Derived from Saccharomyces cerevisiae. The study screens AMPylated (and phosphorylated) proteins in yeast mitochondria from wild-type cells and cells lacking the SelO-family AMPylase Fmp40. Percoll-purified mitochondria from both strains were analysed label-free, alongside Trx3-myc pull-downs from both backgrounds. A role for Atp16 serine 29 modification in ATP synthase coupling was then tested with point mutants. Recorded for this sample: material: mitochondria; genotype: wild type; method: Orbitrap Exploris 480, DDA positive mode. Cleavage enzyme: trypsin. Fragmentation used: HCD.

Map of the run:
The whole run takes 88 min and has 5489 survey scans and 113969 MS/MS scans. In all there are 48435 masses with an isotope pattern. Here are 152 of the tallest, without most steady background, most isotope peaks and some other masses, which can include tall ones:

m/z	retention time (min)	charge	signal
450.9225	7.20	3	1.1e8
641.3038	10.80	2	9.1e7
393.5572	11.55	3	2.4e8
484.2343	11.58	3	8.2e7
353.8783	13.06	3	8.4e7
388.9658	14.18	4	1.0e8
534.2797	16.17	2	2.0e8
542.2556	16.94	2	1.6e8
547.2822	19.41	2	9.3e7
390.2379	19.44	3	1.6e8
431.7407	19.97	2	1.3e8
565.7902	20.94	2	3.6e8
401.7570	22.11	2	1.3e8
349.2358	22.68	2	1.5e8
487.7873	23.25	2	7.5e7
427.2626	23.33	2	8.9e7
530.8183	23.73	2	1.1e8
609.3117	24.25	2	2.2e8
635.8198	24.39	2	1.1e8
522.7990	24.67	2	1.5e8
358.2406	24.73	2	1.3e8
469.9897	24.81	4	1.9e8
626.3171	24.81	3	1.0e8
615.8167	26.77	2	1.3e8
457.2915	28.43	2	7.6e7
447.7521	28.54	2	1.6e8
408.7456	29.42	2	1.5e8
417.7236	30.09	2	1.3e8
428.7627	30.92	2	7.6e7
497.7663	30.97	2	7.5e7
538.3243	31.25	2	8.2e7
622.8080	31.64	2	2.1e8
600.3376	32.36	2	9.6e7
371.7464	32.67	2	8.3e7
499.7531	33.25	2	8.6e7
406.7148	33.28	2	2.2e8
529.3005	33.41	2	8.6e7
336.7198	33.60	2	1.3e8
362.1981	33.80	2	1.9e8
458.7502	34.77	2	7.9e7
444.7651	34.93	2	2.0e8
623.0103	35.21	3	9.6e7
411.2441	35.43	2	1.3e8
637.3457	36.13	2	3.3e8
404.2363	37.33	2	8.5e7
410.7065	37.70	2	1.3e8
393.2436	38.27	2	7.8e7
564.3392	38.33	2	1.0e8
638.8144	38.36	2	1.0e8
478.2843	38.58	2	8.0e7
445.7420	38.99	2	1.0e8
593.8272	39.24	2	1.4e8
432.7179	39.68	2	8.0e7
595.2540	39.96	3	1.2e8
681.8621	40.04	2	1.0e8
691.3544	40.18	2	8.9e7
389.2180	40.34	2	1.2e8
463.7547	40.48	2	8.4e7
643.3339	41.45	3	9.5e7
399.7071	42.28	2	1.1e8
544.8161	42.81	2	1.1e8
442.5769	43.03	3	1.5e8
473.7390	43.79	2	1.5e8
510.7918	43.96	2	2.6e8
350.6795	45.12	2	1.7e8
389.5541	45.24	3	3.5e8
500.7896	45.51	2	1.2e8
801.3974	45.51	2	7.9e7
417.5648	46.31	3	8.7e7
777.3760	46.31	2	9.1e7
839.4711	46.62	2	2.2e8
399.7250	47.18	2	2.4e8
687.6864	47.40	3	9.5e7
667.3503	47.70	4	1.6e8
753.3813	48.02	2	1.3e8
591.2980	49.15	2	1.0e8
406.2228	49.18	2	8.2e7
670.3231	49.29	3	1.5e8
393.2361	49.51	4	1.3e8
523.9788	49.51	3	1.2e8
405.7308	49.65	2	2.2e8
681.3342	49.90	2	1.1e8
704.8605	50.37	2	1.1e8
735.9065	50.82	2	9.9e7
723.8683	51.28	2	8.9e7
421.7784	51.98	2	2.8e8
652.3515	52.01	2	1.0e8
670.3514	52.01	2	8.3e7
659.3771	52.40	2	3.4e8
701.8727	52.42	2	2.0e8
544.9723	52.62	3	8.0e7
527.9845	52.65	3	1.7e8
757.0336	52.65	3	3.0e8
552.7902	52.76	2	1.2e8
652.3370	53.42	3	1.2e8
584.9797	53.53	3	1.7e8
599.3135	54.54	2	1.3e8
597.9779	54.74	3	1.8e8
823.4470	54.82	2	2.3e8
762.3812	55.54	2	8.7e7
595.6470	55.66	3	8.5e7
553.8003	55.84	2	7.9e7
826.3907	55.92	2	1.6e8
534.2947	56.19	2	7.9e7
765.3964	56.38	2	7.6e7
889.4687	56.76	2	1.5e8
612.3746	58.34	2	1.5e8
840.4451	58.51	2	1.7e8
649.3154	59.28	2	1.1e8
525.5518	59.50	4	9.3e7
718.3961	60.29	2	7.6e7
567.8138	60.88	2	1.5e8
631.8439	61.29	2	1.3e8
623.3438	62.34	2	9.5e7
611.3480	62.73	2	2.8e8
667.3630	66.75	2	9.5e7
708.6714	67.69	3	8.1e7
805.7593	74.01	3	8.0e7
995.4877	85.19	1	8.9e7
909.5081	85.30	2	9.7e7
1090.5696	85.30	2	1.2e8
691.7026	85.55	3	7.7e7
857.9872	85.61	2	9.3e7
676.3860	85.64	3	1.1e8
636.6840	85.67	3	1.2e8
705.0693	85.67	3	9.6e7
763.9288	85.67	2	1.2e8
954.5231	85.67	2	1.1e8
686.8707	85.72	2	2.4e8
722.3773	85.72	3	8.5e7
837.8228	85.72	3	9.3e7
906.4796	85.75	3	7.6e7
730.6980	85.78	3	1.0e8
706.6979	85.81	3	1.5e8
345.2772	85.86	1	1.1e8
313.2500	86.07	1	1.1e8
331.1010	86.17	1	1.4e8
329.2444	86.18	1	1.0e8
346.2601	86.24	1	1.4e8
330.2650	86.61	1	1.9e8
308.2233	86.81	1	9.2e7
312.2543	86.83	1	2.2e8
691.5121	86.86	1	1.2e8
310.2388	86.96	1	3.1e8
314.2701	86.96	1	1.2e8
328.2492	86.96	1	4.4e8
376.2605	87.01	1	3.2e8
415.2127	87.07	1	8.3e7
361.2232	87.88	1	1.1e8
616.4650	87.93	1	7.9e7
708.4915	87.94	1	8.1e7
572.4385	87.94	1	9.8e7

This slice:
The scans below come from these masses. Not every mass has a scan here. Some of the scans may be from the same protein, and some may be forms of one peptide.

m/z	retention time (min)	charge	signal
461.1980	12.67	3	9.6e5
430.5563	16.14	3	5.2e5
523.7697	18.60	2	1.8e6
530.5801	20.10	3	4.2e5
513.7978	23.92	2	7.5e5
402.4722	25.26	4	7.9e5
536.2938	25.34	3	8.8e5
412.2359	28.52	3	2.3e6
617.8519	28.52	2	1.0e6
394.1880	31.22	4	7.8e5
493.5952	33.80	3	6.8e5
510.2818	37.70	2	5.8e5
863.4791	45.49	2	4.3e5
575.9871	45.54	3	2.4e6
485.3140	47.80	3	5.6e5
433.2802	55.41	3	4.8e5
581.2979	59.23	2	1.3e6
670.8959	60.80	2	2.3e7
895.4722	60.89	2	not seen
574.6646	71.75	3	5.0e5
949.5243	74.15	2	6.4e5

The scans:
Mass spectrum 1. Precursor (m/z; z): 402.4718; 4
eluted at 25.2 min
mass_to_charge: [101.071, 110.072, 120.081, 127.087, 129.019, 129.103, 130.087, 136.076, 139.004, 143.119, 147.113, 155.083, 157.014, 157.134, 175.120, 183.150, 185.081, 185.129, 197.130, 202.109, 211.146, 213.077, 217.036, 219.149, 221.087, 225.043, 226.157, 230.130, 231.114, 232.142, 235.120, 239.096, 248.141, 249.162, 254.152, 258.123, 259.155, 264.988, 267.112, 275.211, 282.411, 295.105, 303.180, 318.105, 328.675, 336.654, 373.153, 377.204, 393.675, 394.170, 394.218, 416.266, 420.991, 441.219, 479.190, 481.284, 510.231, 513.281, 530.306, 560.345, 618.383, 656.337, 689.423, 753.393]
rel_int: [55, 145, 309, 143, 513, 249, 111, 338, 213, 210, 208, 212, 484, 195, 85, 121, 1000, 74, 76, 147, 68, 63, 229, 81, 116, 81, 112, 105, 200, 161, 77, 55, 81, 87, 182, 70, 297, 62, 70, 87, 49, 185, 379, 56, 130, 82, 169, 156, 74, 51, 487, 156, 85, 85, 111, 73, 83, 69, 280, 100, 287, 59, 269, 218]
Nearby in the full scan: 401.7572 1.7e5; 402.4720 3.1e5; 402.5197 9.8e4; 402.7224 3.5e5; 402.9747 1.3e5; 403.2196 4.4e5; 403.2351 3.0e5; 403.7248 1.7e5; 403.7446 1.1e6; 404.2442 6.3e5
Leading candidate: GPVINPLYPHEDKK, 99%
From: Glutamyl-tRNA(Gln) amidotransferase subunit A, mitochondrial (HER2, Q03557)
Assignments:
  110.072 Imm-H
  127.087 a2
  129.103 y1-H2O
  130.087 y1-NH3
  136.076 Imm-Y
  147.113 y1
  155.083 b2
  226.157 a3
  254.152 b3
  275.211 y2
  328.675 y5(2+)
  377.204 y6(2+)
  479.190 int PHED
  481.284 b5
  656.337 y5
  753.393 y6

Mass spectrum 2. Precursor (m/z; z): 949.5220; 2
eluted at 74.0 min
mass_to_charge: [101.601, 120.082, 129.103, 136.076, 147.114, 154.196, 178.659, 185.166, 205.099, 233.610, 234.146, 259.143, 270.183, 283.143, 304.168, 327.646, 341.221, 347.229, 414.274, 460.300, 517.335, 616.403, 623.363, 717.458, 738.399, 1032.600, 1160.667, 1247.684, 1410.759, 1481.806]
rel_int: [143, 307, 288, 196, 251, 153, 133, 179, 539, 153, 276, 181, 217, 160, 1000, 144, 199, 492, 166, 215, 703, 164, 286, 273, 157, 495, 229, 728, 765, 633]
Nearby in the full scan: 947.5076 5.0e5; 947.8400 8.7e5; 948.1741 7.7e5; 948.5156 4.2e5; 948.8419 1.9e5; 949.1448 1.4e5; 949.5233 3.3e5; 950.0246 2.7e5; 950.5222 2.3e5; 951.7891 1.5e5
Leading candidate: FGVIAYSQSLDTVGILSK, 99%
From: Glutamyl-tRNA(Gln) amidotransferase subunit A, mitochondrial (HER2, Q03557)
Assignments:
  120.082 Imm-F
  129.103 y1-H2O
  136.076 Imm-Y
  147.114 y1
  205.099 b2
  234.146 y2
  270.183 int GVI
  304.168 b3
  341.221 int GVIA
  347.229 y3
  517.335 y5
  616.403 y6
  717.458 y7
  738.399 b7
  1032.600 y10
  1160.667 y11
  1247.684 y12
  1410.759 y13
  1481.806 y14

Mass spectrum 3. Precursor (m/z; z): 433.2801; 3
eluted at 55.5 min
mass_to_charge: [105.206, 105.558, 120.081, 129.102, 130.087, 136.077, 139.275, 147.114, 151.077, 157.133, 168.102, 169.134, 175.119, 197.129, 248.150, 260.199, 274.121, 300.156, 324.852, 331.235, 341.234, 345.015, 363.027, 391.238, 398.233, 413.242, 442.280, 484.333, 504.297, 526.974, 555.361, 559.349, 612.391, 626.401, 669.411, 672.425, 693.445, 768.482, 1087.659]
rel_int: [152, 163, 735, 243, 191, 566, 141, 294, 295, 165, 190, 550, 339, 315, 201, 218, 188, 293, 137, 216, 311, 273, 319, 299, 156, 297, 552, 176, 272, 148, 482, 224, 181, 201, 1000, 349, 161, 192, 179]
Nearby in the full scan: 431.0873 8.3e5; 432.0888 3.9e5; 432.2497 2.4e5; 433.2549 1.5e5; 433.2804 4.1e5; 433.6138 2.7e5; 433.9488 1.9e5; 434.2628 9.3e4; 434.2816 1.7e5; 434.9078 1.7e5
Leading candidate: RIATIALDIALK, 99%
From: Homoisocitrate dehydrogenase, mitochondrial (LYS12, P40495)
Assignments:
  129.102 y1-H2O
  130.087 y1-NH3
  147.114 y1
  260.199 y2
  300.156 int ALD
  331.235 y3
  341.234 b3
  413.242 int IALD
  442.280 b4
  555.361 b5
  559.349 y5
  626.401 b6
  672.425 y6

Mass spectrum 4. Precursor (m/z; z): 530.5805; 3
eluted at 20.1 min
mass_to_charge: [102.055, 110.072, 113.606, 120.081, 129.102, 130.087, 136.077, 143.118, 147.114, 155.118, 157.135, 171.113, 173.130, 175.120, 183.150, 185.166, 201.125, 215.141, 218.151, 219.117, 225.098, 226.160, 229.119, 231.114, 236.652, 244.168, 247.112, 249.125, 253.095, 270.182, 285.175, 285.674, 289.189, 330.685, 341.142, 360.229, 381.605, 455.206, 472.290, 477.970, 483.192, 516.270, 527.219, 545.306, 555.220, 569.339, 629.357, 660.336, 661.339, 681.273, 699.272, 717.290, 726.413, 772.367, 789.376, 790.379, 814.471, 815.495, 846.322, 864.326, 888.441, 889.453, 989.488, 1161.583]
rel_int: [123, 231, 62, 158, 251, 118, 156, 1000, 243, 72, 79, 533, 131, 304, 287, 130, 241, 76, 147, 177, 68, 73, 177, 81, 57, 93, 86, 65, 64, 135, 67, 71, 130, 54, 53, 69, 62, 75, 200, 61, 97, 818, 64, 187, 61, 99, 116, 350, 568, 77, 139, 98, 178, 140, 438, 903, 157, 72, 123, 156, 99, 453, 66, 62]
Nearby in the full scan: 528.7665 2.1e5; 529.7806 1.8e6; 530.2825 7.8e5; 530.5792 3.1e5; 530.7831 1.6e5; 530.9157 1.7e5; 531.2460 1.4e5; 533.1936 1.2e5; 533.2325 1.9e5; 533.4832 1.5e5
Leading candidate: EFSHESM[Oxidation]PIGFHR, 90%
From: Glutamyl-tRNA(Gln) amidotransferase subunit A, mitochondrial (HER2, Q03557)
Assignments:
  102.055 a1
  110.072 Imm-H
  120.081 Imm-F
  175.120 y1
  249.125 a2
  516.270 y4
  629.357 y5
  699.272 b6-H2O
  717.290 b6
  726.413 y6
  846.322 b7-H2O
  864.326 b7

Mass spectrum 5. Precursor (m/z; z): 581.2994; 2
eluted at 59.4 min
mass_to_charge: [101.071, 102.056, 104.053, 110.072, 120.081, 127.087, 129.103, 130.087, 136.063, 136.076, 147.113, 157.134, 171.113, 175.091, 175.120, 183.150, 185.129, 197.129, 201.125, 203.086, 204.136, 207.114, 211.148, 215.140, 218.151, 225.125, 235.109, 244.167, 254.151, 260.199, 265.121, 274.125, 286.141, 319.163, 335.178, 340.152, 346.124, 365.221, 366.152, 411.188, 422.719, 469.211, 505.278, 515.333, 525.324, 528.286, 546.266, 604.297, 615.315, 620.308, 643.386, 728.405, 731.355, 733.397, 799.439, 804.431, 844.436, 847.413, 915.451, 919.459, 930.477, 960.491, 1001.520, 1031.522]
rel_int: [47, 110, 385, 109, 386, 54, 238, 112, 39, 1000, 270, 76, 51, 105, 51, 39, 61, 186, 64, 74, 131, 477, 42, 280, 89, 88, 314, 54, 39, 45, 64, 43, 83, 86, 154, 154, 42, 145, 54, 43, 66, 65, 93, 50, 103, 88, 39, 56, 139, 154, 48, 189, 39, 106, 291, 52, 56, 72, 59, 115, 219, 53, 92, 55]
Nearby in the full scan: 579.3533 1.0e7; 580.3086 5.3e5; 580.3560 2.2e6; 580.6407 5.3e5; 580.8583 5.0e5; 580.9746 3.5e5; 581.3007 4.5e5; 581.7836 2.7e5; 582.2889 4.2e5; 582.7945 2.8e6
Leading candidate: EIDALDGLMGK, 99%
From: Mitochondrial translation optimization protein 1 (MTO1, P53070)
Assignments:
  102.056 a1
  104.053 Imm-M
  129.103 y1-H2O
  130.087 y1-NH3
  147.113 y1
  204.136 y2
  215.140 a2
  225.125 b2-H2O
  286.141 int LDG
  335.178 y3
  340.152 b3-H2O
  411.188 b4-H2O
  505.278 y5
  620.308 y6
  733.397 y7
  804.431 y8
  919.459 y9

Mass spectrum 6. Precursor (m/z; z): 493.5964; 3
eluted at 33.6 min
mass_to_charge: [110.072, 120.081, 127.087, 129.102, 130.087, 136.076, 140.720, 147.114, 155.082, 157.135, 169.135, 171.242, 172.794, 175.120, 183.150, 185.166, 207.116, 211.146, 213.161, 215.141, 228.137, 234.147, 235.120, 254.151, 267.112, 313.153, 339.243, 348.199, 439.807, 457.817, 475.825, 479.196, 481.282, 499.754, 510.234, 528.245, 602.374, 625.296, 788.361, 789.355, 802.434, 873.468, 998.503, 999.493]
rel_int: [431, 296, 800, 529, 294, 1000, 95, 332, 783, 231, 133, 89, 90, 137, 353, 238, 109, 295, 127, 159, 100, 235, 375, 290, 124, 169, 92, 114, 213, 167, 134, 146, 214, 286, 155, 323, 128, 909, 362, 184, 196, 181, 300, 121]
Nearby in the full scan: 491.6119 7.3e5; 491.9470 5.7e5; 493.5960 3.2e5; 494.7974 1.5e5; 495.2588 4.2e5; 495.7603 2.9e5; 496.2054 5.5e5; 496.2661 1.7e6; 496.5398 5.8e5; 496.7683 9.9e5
Compared with scan 1, this peptide measures about 128.09 Da lighter. Recurring here: scan 1's b2, b3, b5 and y1. Shifted by that mass, divided by the ion's charge: scan 1's y5 to 528.245 (y4 here), y6 to 625.296 (y5 here), y6(2+) to 313.153 (y5(2+) here).
Leading candidate: GPVINPLYPHEDK, 99%
From: Glutamyl-tRNA(Gln) amidotransferase subunit A, mitochondrial (HER2, Q03557)
Assignments:
  110.072 Imm-H
  127.087 a2
  129.102 y1-H2O
  130.087 y1-NH3
  136.076 Imm-Y
  147.114 y1
  155.082 b2
  183.150 int PL-CO
  185.166 int VI-CO
  211.146 int PL
  213.161 int VI
  228.137 int IN
  235.120 int PH
  254.151 b3
  267.112 int HE
  313.153 y5(2+)
  481.282 b5
  499.754 y8(2+)
  510.234 y4-H2O
  528.245 y4
  625.296 y5
  788.361 y6
  998.503 y8

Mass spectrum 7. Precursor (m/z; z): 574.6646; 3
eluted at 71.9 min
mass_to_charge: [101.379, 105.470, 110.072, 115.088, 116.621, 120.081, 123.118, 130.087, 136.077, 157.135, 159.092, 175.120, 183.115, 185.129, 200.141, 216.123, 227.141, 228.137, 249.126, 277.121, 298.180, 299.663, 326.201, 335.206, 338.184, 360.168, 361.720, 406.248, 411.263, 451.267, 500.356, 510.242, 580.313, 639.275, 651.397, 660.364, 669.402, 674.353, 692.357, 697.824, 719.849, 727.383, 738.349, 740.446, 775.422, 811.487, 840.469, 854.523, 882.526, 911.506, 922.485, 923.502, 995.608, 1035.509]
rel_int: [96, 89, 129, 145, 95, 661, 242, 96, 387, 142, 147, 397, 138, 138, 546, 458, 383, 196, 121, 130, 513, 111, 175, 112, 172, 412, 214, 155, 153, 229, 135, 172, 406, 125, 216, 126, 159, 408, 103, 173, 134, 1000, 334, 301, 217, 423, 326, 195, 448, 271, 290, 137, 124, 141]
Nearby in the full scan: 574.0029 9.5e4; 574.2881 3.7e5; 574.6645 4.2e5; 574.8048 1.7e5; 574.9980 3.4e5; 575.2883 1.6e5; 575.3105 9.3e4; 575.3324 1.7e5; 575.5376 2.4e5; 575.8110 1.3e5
Leading candidate: RIQGITAAALFELYR, 99%
From: Mitochondrial translation optimization protein 1 (MTO1, P53070)
Assignments:
  120.081 Imm-F
  136.077 Imm-Y
  157.135 int AL-CO
  175.120 y1
  185.129 int AL
  228.137 b4(2+)
  249.126 int FE-CO
  277.121 int FE
  326.201 b6-H2O(2+)
  335.206 b6(2+)
  338.184 y2
  361.720 b7-H2O(2+)
  406.248 b8(2+)
  451.267 y3
  580.313 y4
  651.397 b6-H2O
  669.402 b6
  727.383 y5
  740.446 b7
  811.487 b8
  840.469 y6
  854.523 a9
  882.526 b9
  911.506 y7
  995.608 b10

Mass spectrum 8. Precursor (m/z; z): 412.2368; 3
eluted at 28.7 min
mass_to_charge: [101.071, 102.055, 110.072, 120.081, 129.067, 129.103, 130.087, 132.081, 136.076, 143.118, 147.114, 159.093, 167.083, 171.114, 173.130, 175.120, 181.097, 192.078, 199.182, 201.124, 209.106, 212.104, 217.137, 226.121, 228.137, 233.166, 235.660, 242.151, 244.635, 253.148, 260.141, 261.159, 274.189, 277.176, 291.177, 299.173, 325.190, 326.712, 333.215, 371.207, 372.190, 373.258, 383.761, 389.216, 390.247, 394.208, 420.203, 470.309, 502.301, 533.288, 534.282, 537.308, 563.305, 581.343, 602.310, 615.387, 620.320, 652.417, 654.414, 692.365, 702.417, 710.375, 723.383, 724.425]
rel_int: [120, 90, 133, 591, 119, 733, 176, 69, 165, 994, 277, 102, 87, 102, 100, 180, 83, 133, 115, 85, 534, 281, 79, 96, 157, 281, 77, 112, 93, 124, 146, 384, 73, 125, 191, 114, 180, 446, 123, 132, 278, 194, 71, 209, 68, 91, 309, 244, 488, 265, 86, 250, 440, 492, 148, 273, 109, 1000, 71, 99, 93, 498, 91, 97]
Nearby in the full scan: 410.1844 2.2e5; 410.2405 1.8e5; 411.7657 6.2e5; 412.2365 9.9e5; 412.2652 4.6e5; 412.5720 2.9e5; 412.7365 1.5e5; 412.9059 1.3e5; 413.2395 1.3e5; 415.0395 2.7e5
Leading candidate: AHPNLSLLQNK, 99%
From: Mitochondrial translation optimization protein 1 (MTO1, P53070)
Assignments:
  101.071 Imm-Q
  110.072 Imm-H
  129.103 y1-H2O
  130.087 y1-NH3
  147.114 y1
  209.106 b2
  261.159 y2
  325.190 int PNL
  371.207 y3-H2O
  372.190 y3-NH3
  389.216 y3
  420.203 b4
  502.301 y4
  533.288 b5
  602.310 b6-H2O
  615.387 y5
  620.320 b6
  702.417 y6

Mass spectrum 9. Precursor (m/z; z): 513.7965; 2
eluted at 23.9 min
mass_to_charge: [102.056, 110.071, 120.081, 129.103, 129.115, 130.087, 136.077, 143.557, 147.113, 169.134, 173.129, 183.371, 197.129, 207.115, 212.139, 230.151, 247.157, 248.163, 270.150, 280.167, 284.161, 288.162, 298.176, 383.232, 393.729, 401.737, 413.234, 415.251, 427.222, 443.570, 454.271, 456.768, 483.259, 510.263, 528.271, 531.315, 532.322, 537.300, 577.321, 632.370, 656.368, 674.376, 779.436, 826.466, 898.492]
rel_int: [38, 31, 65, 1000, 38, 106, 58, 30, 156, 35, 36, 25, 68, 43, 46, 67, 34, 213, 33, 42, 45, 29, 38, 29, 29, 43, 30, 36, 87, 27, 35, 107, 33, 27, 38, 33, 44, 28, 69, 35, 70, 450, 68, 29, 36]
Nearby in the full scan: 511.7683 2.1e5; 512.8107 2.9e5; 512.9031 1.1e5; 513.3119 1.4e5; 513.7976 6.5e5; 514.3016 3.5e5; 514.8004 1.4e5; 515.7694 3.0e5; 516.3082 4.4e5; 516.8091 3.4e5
Leading candidate: [Gln->pyro-Glu]-QLKPSLETK, 99%
From: Mitochondrial translation optimization protein 1 (MTO1, P53070)
Assignments:
  102.056 Imm-E
  129.103 y1-H2O
  130.087 y1-NH3
  147.113 y1
  197.129 a2
  207.115 b2-H2O
  230.151 y2-H2O
  248.163 y2
  280.167 int PSL-H2O
  298.176 int PSL
  401.737 y7(2+)
  427.222 int PSLE
  528.271 int PSLET
  537.300 b5
  577.321 y5
  632.370 b6-H2O
  656.368 y6-H2O
  674.376 y6
  779.436 b7

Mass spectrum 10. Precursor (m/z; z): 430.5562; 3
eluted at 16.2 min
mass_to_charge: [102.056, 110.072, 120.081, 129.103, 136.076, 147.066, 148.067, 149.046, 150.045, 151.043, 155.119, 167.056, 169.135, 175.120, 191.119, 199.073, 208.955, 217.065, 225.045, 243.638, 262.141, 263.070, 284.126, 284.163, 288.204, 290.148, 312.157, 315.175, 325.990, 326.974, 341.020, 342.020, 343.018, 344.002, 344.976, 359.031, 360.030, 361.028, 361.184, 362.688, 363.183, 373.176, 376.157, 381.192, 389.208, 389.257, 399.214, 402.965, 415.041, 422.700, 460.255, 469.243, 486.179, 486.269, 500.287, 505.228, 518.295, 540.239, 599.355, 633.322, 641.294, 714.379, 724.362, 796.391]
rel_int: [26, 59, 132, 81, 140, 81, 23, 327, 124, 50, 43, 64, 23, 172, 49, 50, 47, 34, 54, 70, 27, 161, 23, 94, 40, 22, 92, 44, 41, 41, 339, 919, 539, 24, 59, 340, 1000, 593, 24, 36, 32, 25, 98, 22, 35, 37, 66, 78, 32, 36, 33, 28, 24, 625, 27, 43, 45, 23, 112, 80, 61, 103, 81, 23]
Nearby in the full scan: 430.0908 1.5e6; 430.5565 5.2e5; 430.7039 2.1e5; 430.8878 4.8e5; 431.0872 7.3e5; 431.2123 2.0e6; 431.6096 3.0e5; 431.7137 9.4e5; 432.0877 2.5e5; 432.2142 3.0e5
Leading candidate: DKHLYDETIR, 90%
From: Mitochondrial translation optimization protein 1 (MTO1, P53070)
Assignments:
  102.056 Imm-E
  110.072 Imm-H
  136.076 Imm-Y
  175.120 y1
  288.204 y2
  363.183 b3-H2O
  381.192 b3
  389.257 y3
  500.287 y4-H2O
  518.295 y4
  633.322 y5
  796.391 y6
Probably mixed in: M[Oxidation]DLPVDR, 2+, precursor 431.21. Ions: b2 263.070, y2 290.148, b3 376.157, y4 486.269, y5 599.355, y6 714.379

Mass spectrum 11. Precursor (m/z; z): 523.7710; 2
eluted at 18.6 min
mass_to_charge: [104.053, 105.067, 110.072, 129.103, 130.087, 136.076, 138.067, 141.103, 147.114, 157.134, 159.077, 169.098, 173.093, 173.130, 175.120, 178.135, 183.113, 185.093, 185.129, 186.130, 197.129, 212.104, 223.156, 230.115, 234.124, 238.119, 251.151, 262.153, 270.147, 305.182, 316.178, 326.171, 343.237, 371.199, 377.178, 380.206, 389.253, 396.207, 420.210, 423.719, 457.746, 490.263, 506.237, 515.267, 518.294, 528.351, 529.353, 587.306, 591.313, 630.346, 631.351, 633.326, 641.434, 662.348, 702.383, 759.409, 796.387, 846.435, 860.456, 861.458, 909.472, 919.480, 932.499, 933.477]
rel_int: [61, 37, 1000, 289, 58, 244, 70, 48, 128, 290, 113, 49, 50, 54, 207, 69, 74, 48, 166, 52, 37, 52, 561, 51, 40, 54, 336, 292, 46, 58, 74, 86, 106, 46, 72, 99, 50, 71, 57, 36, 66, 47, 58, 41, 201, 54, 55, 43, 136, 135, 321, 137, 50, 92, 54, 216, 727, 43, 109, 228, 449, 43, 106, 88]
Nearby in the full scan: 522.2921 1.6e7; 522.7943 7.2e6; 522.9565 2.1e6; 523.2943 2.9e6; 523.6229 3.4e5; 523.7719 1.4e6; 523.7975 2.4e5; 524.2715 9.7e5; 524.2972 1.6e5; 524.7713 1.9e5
Relative to scan 10, this peptide measures about 243.12 Da lighter. Recurring here: that scan's y1, y3, y4, y5 and y6.
Leading candidate: HLYDETIR, 99%
From: Mitochondrial translation optimization protein 1 (MTO1, P53070)
Assignments:
  110.072 Imm-H
  136.076 Imm-Y
  175.120 y1
  223.156 a2
  251.151 b2
  389.253 y3
  396.207 b3-H2O
  518.294 y4
  633.326 y5
  796.387 y6
  909.472 y7

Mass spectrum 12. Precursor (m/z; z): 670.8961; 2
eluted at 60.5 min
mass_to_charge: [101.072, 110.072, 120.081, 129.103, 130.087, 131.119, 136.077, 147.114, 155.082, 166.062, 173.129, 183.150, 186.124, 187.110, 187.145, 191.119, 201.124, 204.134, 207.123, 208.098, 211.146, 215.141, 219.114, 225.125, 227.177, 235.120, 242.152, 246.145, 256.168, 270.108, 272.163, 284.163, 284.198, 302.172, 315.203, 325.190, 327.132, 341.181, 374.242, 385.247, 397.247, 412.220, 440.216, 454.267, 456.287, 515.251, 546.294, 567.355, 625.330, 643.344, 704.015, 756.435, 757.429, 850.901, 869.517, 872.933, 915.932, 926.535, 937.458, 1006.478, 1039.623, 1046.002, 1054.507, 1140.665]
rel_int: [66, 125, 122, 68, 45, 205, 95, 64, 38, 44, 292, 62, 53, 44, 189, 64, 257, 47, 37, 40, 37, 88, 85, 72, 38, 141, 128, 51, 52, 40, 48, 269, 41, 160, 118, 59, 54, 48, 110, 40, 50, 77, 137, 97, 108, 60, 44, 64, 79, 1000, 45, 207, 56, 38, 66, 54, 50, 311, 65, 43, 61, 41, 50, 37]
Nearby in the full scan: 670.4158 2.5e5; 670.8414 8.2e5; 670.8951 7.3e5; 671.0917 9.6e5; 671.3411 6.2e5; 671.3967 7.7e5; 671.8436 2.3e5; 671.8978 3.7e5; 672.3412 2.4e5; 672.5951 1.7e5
Leading candidate: SLTIGLIPGDGIGK, 99%
From: Homoisocitrate dehydrogenase, mitochondrial (LYS12, P40495)
Assignments:
  129.103 y1-H2O
  130.087 y1-NH3
  147.114 y1
  155.082 int PG
  173.129 a2
  183.150 int IP-CO
  186.124 y2-H2O
  187.110 y2-NH3
  187.145 int LT-CO
  201.124 b2
  204.134 y2
  211.146 int IP
  215.141 int LT
  227.177 int LI
  270.108 int PGD
  272.163 int TIG
  284.163 b3-H2O
  284.198 int IGL
  302.172 b3
  327.132 int PGDG
  374.242 y4
  385.247 int LTIG
  397.247 b4-H2O
  440.216 int PGDGI
  454.267 b5-H2O
  546.294 y6
  567.355 b6-H2O
  625.330 y7-H2O
  643.344 y7
  756.435 y8
  869.517 y9
  926.535 y10
  1039.623 y11
  1140.665 y12

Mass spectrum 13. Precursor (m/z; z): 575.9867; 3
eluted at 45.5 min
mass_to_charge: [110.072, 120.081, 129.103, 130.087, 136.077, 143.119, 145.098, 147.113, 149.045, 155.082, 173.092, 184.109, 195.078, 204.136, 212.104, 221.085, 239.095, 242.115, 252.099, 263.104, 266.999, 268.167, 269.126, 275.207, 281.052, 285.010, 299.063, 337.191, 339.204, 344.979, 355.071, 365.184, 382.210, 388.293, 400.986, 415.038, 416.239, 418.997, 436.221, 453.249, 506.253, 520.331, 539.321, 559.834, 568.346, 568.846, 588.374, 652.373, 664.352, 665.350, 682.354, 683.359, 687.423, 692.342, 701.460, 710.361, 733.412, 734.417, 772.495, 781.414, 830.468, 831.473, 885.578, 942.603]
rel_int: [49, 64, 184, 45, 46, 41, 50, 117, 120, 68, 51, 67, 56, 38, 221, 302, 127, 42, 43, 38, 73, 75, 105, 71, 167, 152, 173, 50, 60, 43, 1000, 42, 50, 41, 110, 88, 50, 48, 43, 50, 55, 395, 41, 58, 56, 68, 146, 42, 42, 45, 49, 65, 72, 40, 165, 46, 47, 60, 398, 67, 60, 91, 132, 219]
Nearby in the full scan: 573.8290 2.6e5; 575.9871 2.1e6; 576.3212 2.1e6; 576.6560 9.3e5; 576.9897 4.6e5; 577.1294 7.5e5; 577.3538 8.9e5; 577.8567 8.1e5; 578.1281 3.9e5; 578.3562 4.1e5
Leading candidate: TGAHTTLITPSLTDIGK, 90%
From: Mitochondrial translation optimization protein 1 (MTO1, P53070)
Assignments:
  110.072 Imm-H
  129.103 y1-H2O
  130.087 y1-NH3
  147.113 y1
  204.136 y2
  212.104 b3-H2O
  664.352 b7-H2O
  682.354 b7
  733.412 y7
  781.414 b16-H2O(2+)
  830.468 y8

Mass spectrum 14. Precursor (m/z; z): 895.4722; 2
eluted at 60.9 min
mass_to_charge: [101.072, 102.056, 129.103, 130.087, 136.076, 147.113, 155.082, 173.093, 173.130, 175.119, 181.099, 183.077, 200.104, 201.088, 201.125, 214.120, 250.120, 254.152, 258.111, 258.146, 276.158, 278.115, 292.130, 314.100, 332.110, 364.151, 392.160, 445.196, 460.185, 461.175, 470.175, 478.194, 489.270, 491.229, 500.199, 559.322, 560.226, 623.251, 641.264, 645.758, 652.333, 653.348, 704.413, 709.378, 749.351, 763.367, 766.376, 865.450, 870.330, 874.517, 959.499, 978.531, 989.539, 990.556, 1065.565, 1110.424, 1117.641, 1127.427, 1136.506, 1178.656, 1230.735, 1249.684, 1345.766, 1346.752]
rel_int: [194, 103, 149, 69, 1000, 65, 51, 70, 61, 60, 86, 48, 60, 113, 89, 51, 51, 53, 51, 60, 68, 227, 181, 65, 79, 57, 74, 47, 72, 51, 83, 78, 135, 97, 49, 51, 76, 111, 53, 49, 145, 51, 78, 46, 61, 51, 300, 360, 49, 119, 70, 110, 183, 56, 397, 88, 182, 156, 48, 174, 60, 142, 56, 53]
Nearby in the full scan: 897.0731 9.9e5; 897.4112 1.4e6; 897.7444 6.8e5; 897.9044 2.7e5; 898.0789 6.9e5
Leading candidate: DSELDIKDGILFAPTR, 90%
From: Glutamyl-tRNA(Gln) amidotransferase subunit A, mitochondrial (HER2, Q03557)
Assignments:
  102.056 Imm-E
  175.119 y1
  314.100 b3-H2O
  332.110 b3
  445.196 b4
  559.322 y10(2+)
  560.226 b5
  704.413 y6
  874.517 y8
  989.539 y9
  1117.641 y10
  1230.735 y11
  1345.766 y12

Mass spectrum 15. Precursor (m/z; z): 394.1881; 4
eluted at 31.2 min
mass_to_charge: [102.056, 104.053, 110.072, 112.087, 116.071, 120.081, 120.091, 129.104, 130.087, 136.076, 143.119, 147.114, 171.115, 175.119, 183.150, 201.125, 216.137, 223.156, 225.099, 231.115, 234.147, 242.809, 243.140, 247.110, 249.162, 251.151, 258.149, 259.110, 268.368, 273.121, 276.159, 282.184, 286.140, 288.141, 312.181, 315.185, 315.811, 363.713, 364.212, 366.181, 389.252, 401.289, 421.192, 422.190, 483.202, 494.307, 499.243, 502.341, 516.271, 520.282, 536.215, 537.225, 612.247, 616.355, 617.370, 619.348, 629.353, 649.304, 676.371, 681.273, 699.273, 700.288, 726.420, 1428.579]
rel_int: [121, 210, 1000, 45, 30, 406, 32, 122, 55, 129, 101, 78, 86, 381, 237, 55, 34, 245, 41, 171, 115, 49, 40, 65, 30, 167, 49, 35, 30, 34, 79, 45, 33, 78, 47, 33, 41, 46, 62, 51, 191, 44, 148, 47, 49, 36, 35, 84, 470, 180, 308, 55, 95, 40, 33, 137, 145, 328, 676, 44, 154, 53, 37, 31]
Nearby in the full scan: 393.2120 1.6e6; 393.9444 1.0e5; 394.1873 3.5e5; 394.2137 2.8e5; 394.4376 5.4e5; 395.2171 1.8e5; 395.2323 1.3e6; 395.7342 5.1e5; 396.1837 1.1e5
Relative to scan 4, the neutral mass is about 16.00 Da lighter. Shared peaks include scan 4's y1, y4, y5 and y6.
Leading candidate: EFSHESMPIGFHR, 99%
From: Glutamyl-tRNA(Gln) amidotransferase subunit A, mitochondrial (HER2, Q03557)
Assignments:
  102.056 a1
  104.053 Imm-M
  110.072 Imm-H
  112.087 Imm-R-NH3
  120.081 Imm-F
  143.119 int IG-CO
  171.115 int IG
  175.119 y1
  225.099 int SH
  242.809 y6(3+)
  259.110 b2-H2O
  312.181 y2
  315.185 y5(2+)
  363.713 y6(2+)
  483.202 b4-H2O
  499.243 y4-NH3
  516.271 y4
  612.247 b5-H2O
  629.353 y5
  649.304 y11(2+)
  699.273 b6-H2O
  726.420 y6

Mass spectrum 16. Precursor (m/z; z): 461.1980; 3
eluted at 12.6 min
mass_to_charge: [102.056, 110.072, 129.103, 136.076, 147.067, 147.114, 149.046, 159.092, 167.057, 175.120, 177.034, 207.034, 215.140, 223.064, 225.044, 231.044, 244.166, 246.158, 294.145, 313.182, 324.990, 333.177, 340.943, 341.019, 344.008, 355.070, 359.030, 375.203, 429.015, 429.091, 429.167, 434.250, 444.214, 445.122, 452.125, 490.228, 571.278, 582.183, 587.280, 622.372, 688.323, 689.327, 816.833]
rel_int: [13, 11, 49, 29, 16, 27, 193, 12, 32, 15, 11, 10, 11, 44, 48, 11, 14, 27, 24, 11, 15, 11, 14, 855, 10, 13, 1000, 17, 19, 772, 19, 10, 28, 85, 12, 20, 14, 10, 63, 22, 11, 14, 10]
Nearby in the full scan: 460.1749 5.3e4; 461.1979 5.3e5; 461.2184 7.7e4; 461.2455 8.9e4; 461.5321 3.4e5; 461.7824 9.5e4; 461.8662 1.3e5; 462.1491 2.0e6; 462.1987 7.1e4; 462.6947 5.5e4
Leading candidate: unidentified

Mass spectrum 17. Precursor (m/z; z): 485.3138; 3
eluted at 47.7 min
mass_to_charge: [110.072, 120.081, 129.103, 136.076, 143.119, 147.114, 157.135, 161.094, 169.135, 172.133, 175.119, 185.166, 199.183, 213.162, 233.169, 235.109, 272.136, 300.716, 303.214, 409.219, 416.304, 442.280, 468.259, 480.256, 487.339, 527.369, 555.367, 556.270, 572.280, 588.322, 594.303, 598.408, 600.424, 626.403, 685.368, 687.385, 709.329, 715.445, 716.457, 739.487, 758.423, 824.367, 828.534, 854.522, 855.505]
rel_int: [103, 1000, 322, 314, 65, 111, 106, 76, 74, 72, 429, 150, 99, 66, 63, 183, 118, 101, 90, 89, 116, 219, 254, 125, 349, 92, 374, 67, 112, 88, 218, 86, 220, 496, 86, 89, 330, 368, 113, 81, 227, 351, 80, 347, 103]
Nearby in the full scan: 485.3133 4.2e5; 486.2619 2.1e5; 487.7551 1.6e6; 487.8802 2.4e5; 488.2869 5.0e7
Compared with scan 3, the neutral mass is about 156.10 Da heavier. Shared peaks include that scan's b4, b5 and b6. Moved by the same mass: that scan's y1 to 303.214 (y2 here), y2 to 416.304 (y3 here), y3 to 487.339 (y4 here), y5 to 715.445 (y6 here), y6 to 828.534 (y7 here).
Leading candidate: RIATIALDIALKR, 99%
From: Homoisocitrate dehydrogenase, mitochondrial (LYS12, P40495)
Assignments:
  175.119 y1
  300.716 y5(2+)
  303.214 y2
  416.304 y3
  442.280 b4
  487.339 y4
  527.369 a5
  555.367 b5
  598.408 a6
  600.424 y5
  626.403 b6
  715.445 y6
  739.487 b7
  828.534 y7
  854.522 b8

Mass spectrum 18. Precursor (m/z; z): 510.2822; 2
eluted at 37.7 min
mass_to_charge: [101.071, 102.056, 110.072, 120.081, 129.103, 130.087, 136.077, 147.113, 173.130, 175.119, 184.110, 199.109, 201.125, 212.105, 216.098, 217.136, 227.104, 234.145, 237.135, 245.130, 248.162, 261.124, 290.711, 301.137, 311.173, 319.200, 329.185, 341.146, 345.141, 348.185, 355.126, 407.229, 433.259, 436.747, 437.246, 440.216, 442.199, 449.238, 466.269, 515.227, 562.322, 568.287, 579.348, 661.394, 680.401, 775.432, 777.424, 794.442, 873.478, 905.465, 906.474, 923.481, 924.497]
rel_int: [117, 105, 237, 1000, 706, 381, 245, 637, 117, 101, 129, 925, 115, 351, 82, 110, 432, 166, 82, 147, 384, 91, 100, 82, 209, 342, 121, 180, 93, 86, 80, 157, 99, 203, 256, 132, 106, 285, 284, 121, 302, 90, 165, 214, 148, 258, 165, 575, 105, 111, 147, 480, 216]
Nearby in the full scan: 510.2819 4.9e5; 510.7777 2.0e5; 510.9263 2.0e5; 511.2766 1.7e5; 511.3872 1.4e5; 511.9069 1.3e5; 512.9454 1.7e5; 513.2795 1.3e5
Leading candidate: FPNVLTNSK, 99%
From: Glutamyl-tRNA(Gln) amidotransferase subunit A, mitochondrial (HER2, Q03557)
Assignments:
  120.081 Imm-F
  129.103 y1-H2O
  130.087 y1-NH3
  147.113 y1
  217.136 a2
  234.145 y2
  245.130 b2
  311.173 int PNV
  329.185 int LTN
  348.185 y3
  436.747 y8(2+)
  449.238 y4
  562.322 y5
  661.394 y6
  775.432 y7

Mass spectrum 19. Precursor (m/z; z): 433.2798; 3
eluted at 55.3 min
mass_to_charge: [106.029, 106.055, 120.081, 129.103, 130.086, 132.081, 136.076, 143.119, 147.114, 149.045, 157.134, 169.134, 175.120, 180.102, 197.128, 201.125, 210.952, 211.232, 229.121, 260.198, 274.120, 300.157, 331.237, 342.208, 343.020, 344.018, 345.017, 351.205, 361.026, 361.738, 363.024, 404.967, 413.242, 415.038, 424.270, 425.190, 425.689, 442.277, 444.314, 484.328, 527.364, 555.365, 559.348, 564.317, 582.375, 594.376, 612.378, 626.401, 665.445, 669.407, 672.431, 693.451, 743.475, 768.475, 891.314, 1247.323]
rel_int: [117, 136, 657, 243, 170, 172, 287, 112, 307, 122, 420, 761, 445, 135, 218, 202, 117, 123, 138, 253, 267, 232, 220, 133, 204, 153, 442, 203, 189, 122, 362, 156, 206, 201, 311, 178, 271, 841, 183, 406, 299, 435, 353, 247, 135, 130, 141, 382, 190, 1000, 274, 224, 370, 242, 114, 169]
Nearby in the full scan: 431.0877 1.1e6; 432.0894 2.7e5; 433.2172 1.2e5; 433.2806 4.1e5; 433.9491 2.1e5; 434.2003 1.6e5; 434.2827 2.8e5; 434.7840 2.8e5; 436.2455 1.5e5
The same precursor as scan 3 and at about the same time. The peaks in common include that scan's b4, b5, b6, y1, y2, y3, y5 and y6.
Leading candidate: RIATIALDIALK, 99%
From: Homoisocitrate dehydrogenase, mitochondrial (LYS12, P40495)
Assignments:
  129.103 y1-H2O
  130.086 y1-NH3
  147.114 y1
  260.198 y2
  300.157 int ALD
  331.237 y3
  413.242 int IALD
  424.270 b4-H2O
  442.277 b4
  555.365 b5
  559.348 y5
  626.401 b6
  672.431 y6
  743.475 y7

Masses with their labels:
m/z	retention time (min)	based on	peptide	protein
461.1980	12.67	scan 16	not assigned	-
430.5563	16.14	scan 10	DKHLYDETIR	MTO1
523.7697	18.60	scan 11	HLYDETIR	MTO1
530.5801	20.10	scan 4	EFSHESM[Oxidation]PIGFHR	HER2
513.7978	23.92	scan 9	[Gln->pyro-Glu]-QLKPSLETK	MTO1
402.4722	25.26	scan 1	GPVINPLYPHEDKK	HER2
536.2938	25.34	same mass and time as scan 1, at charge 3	GPVINPLYPHEDKK	HER2
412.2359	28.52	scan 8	AHPNLSLLQNK	MTO1
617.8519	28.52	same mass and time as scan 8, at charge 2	AHPNLSLLQNK	MTO1
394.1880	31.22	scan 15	EFSHESMPIGFHR	HER2
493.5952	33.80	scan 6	GPVINPLYPHEDK	HER2
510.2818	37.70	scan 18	FPNVLTNSK	HER2
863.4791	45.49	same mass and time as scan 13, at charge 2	TGAHTTLITPSLTDIGK	MTO1
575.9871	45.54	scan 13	TGAHTTLITPSLTDIGK	MTO1
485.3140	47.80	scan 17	RIATIALDIALKR	LYS12
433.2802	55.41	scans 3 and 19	RIATIALDIALK	LYS12
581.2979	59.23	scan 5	EIDALDGLMGK	MTO1
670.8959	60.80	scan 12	SLTIGLIPGDGIGK	LYS12
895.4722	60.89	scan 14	DSELDIKDGILFAPTR	HER2
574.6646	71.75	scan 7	RIQGITAAALFELYR	MTO1
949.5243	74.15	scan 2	FGVIAYSQSLDTVGILSK	HER2

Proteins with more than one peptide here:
- Scans 1, 2, 4, 6, 14, 15 and 18: 6 peptides of Glutamyl-tRNA(Gln) amidotransferase subunit A, mitochondrial (HER2, Q03557). These scans cover residues 112-125, 177-194, 242-254, 309-324 and 371-379 of its 464 residues.
- Scans 3, 12, 17 and 19: 3 peptides of Homoisocitrate dehydrogenase, mitochondrial (LYS12, P40495). These scans cover residues 23-36 and 180-192 of its 371 residues.
- Scans 5, 7, 8, 9, 10, 11 and 13: 7 peptides of Mitochondrial translation optimization protein 1 (MTO1, P53070). These scans cover residues 58-74, 92-102, 147-157, 392-400, 510-519 and 645-659 of its 669 residues.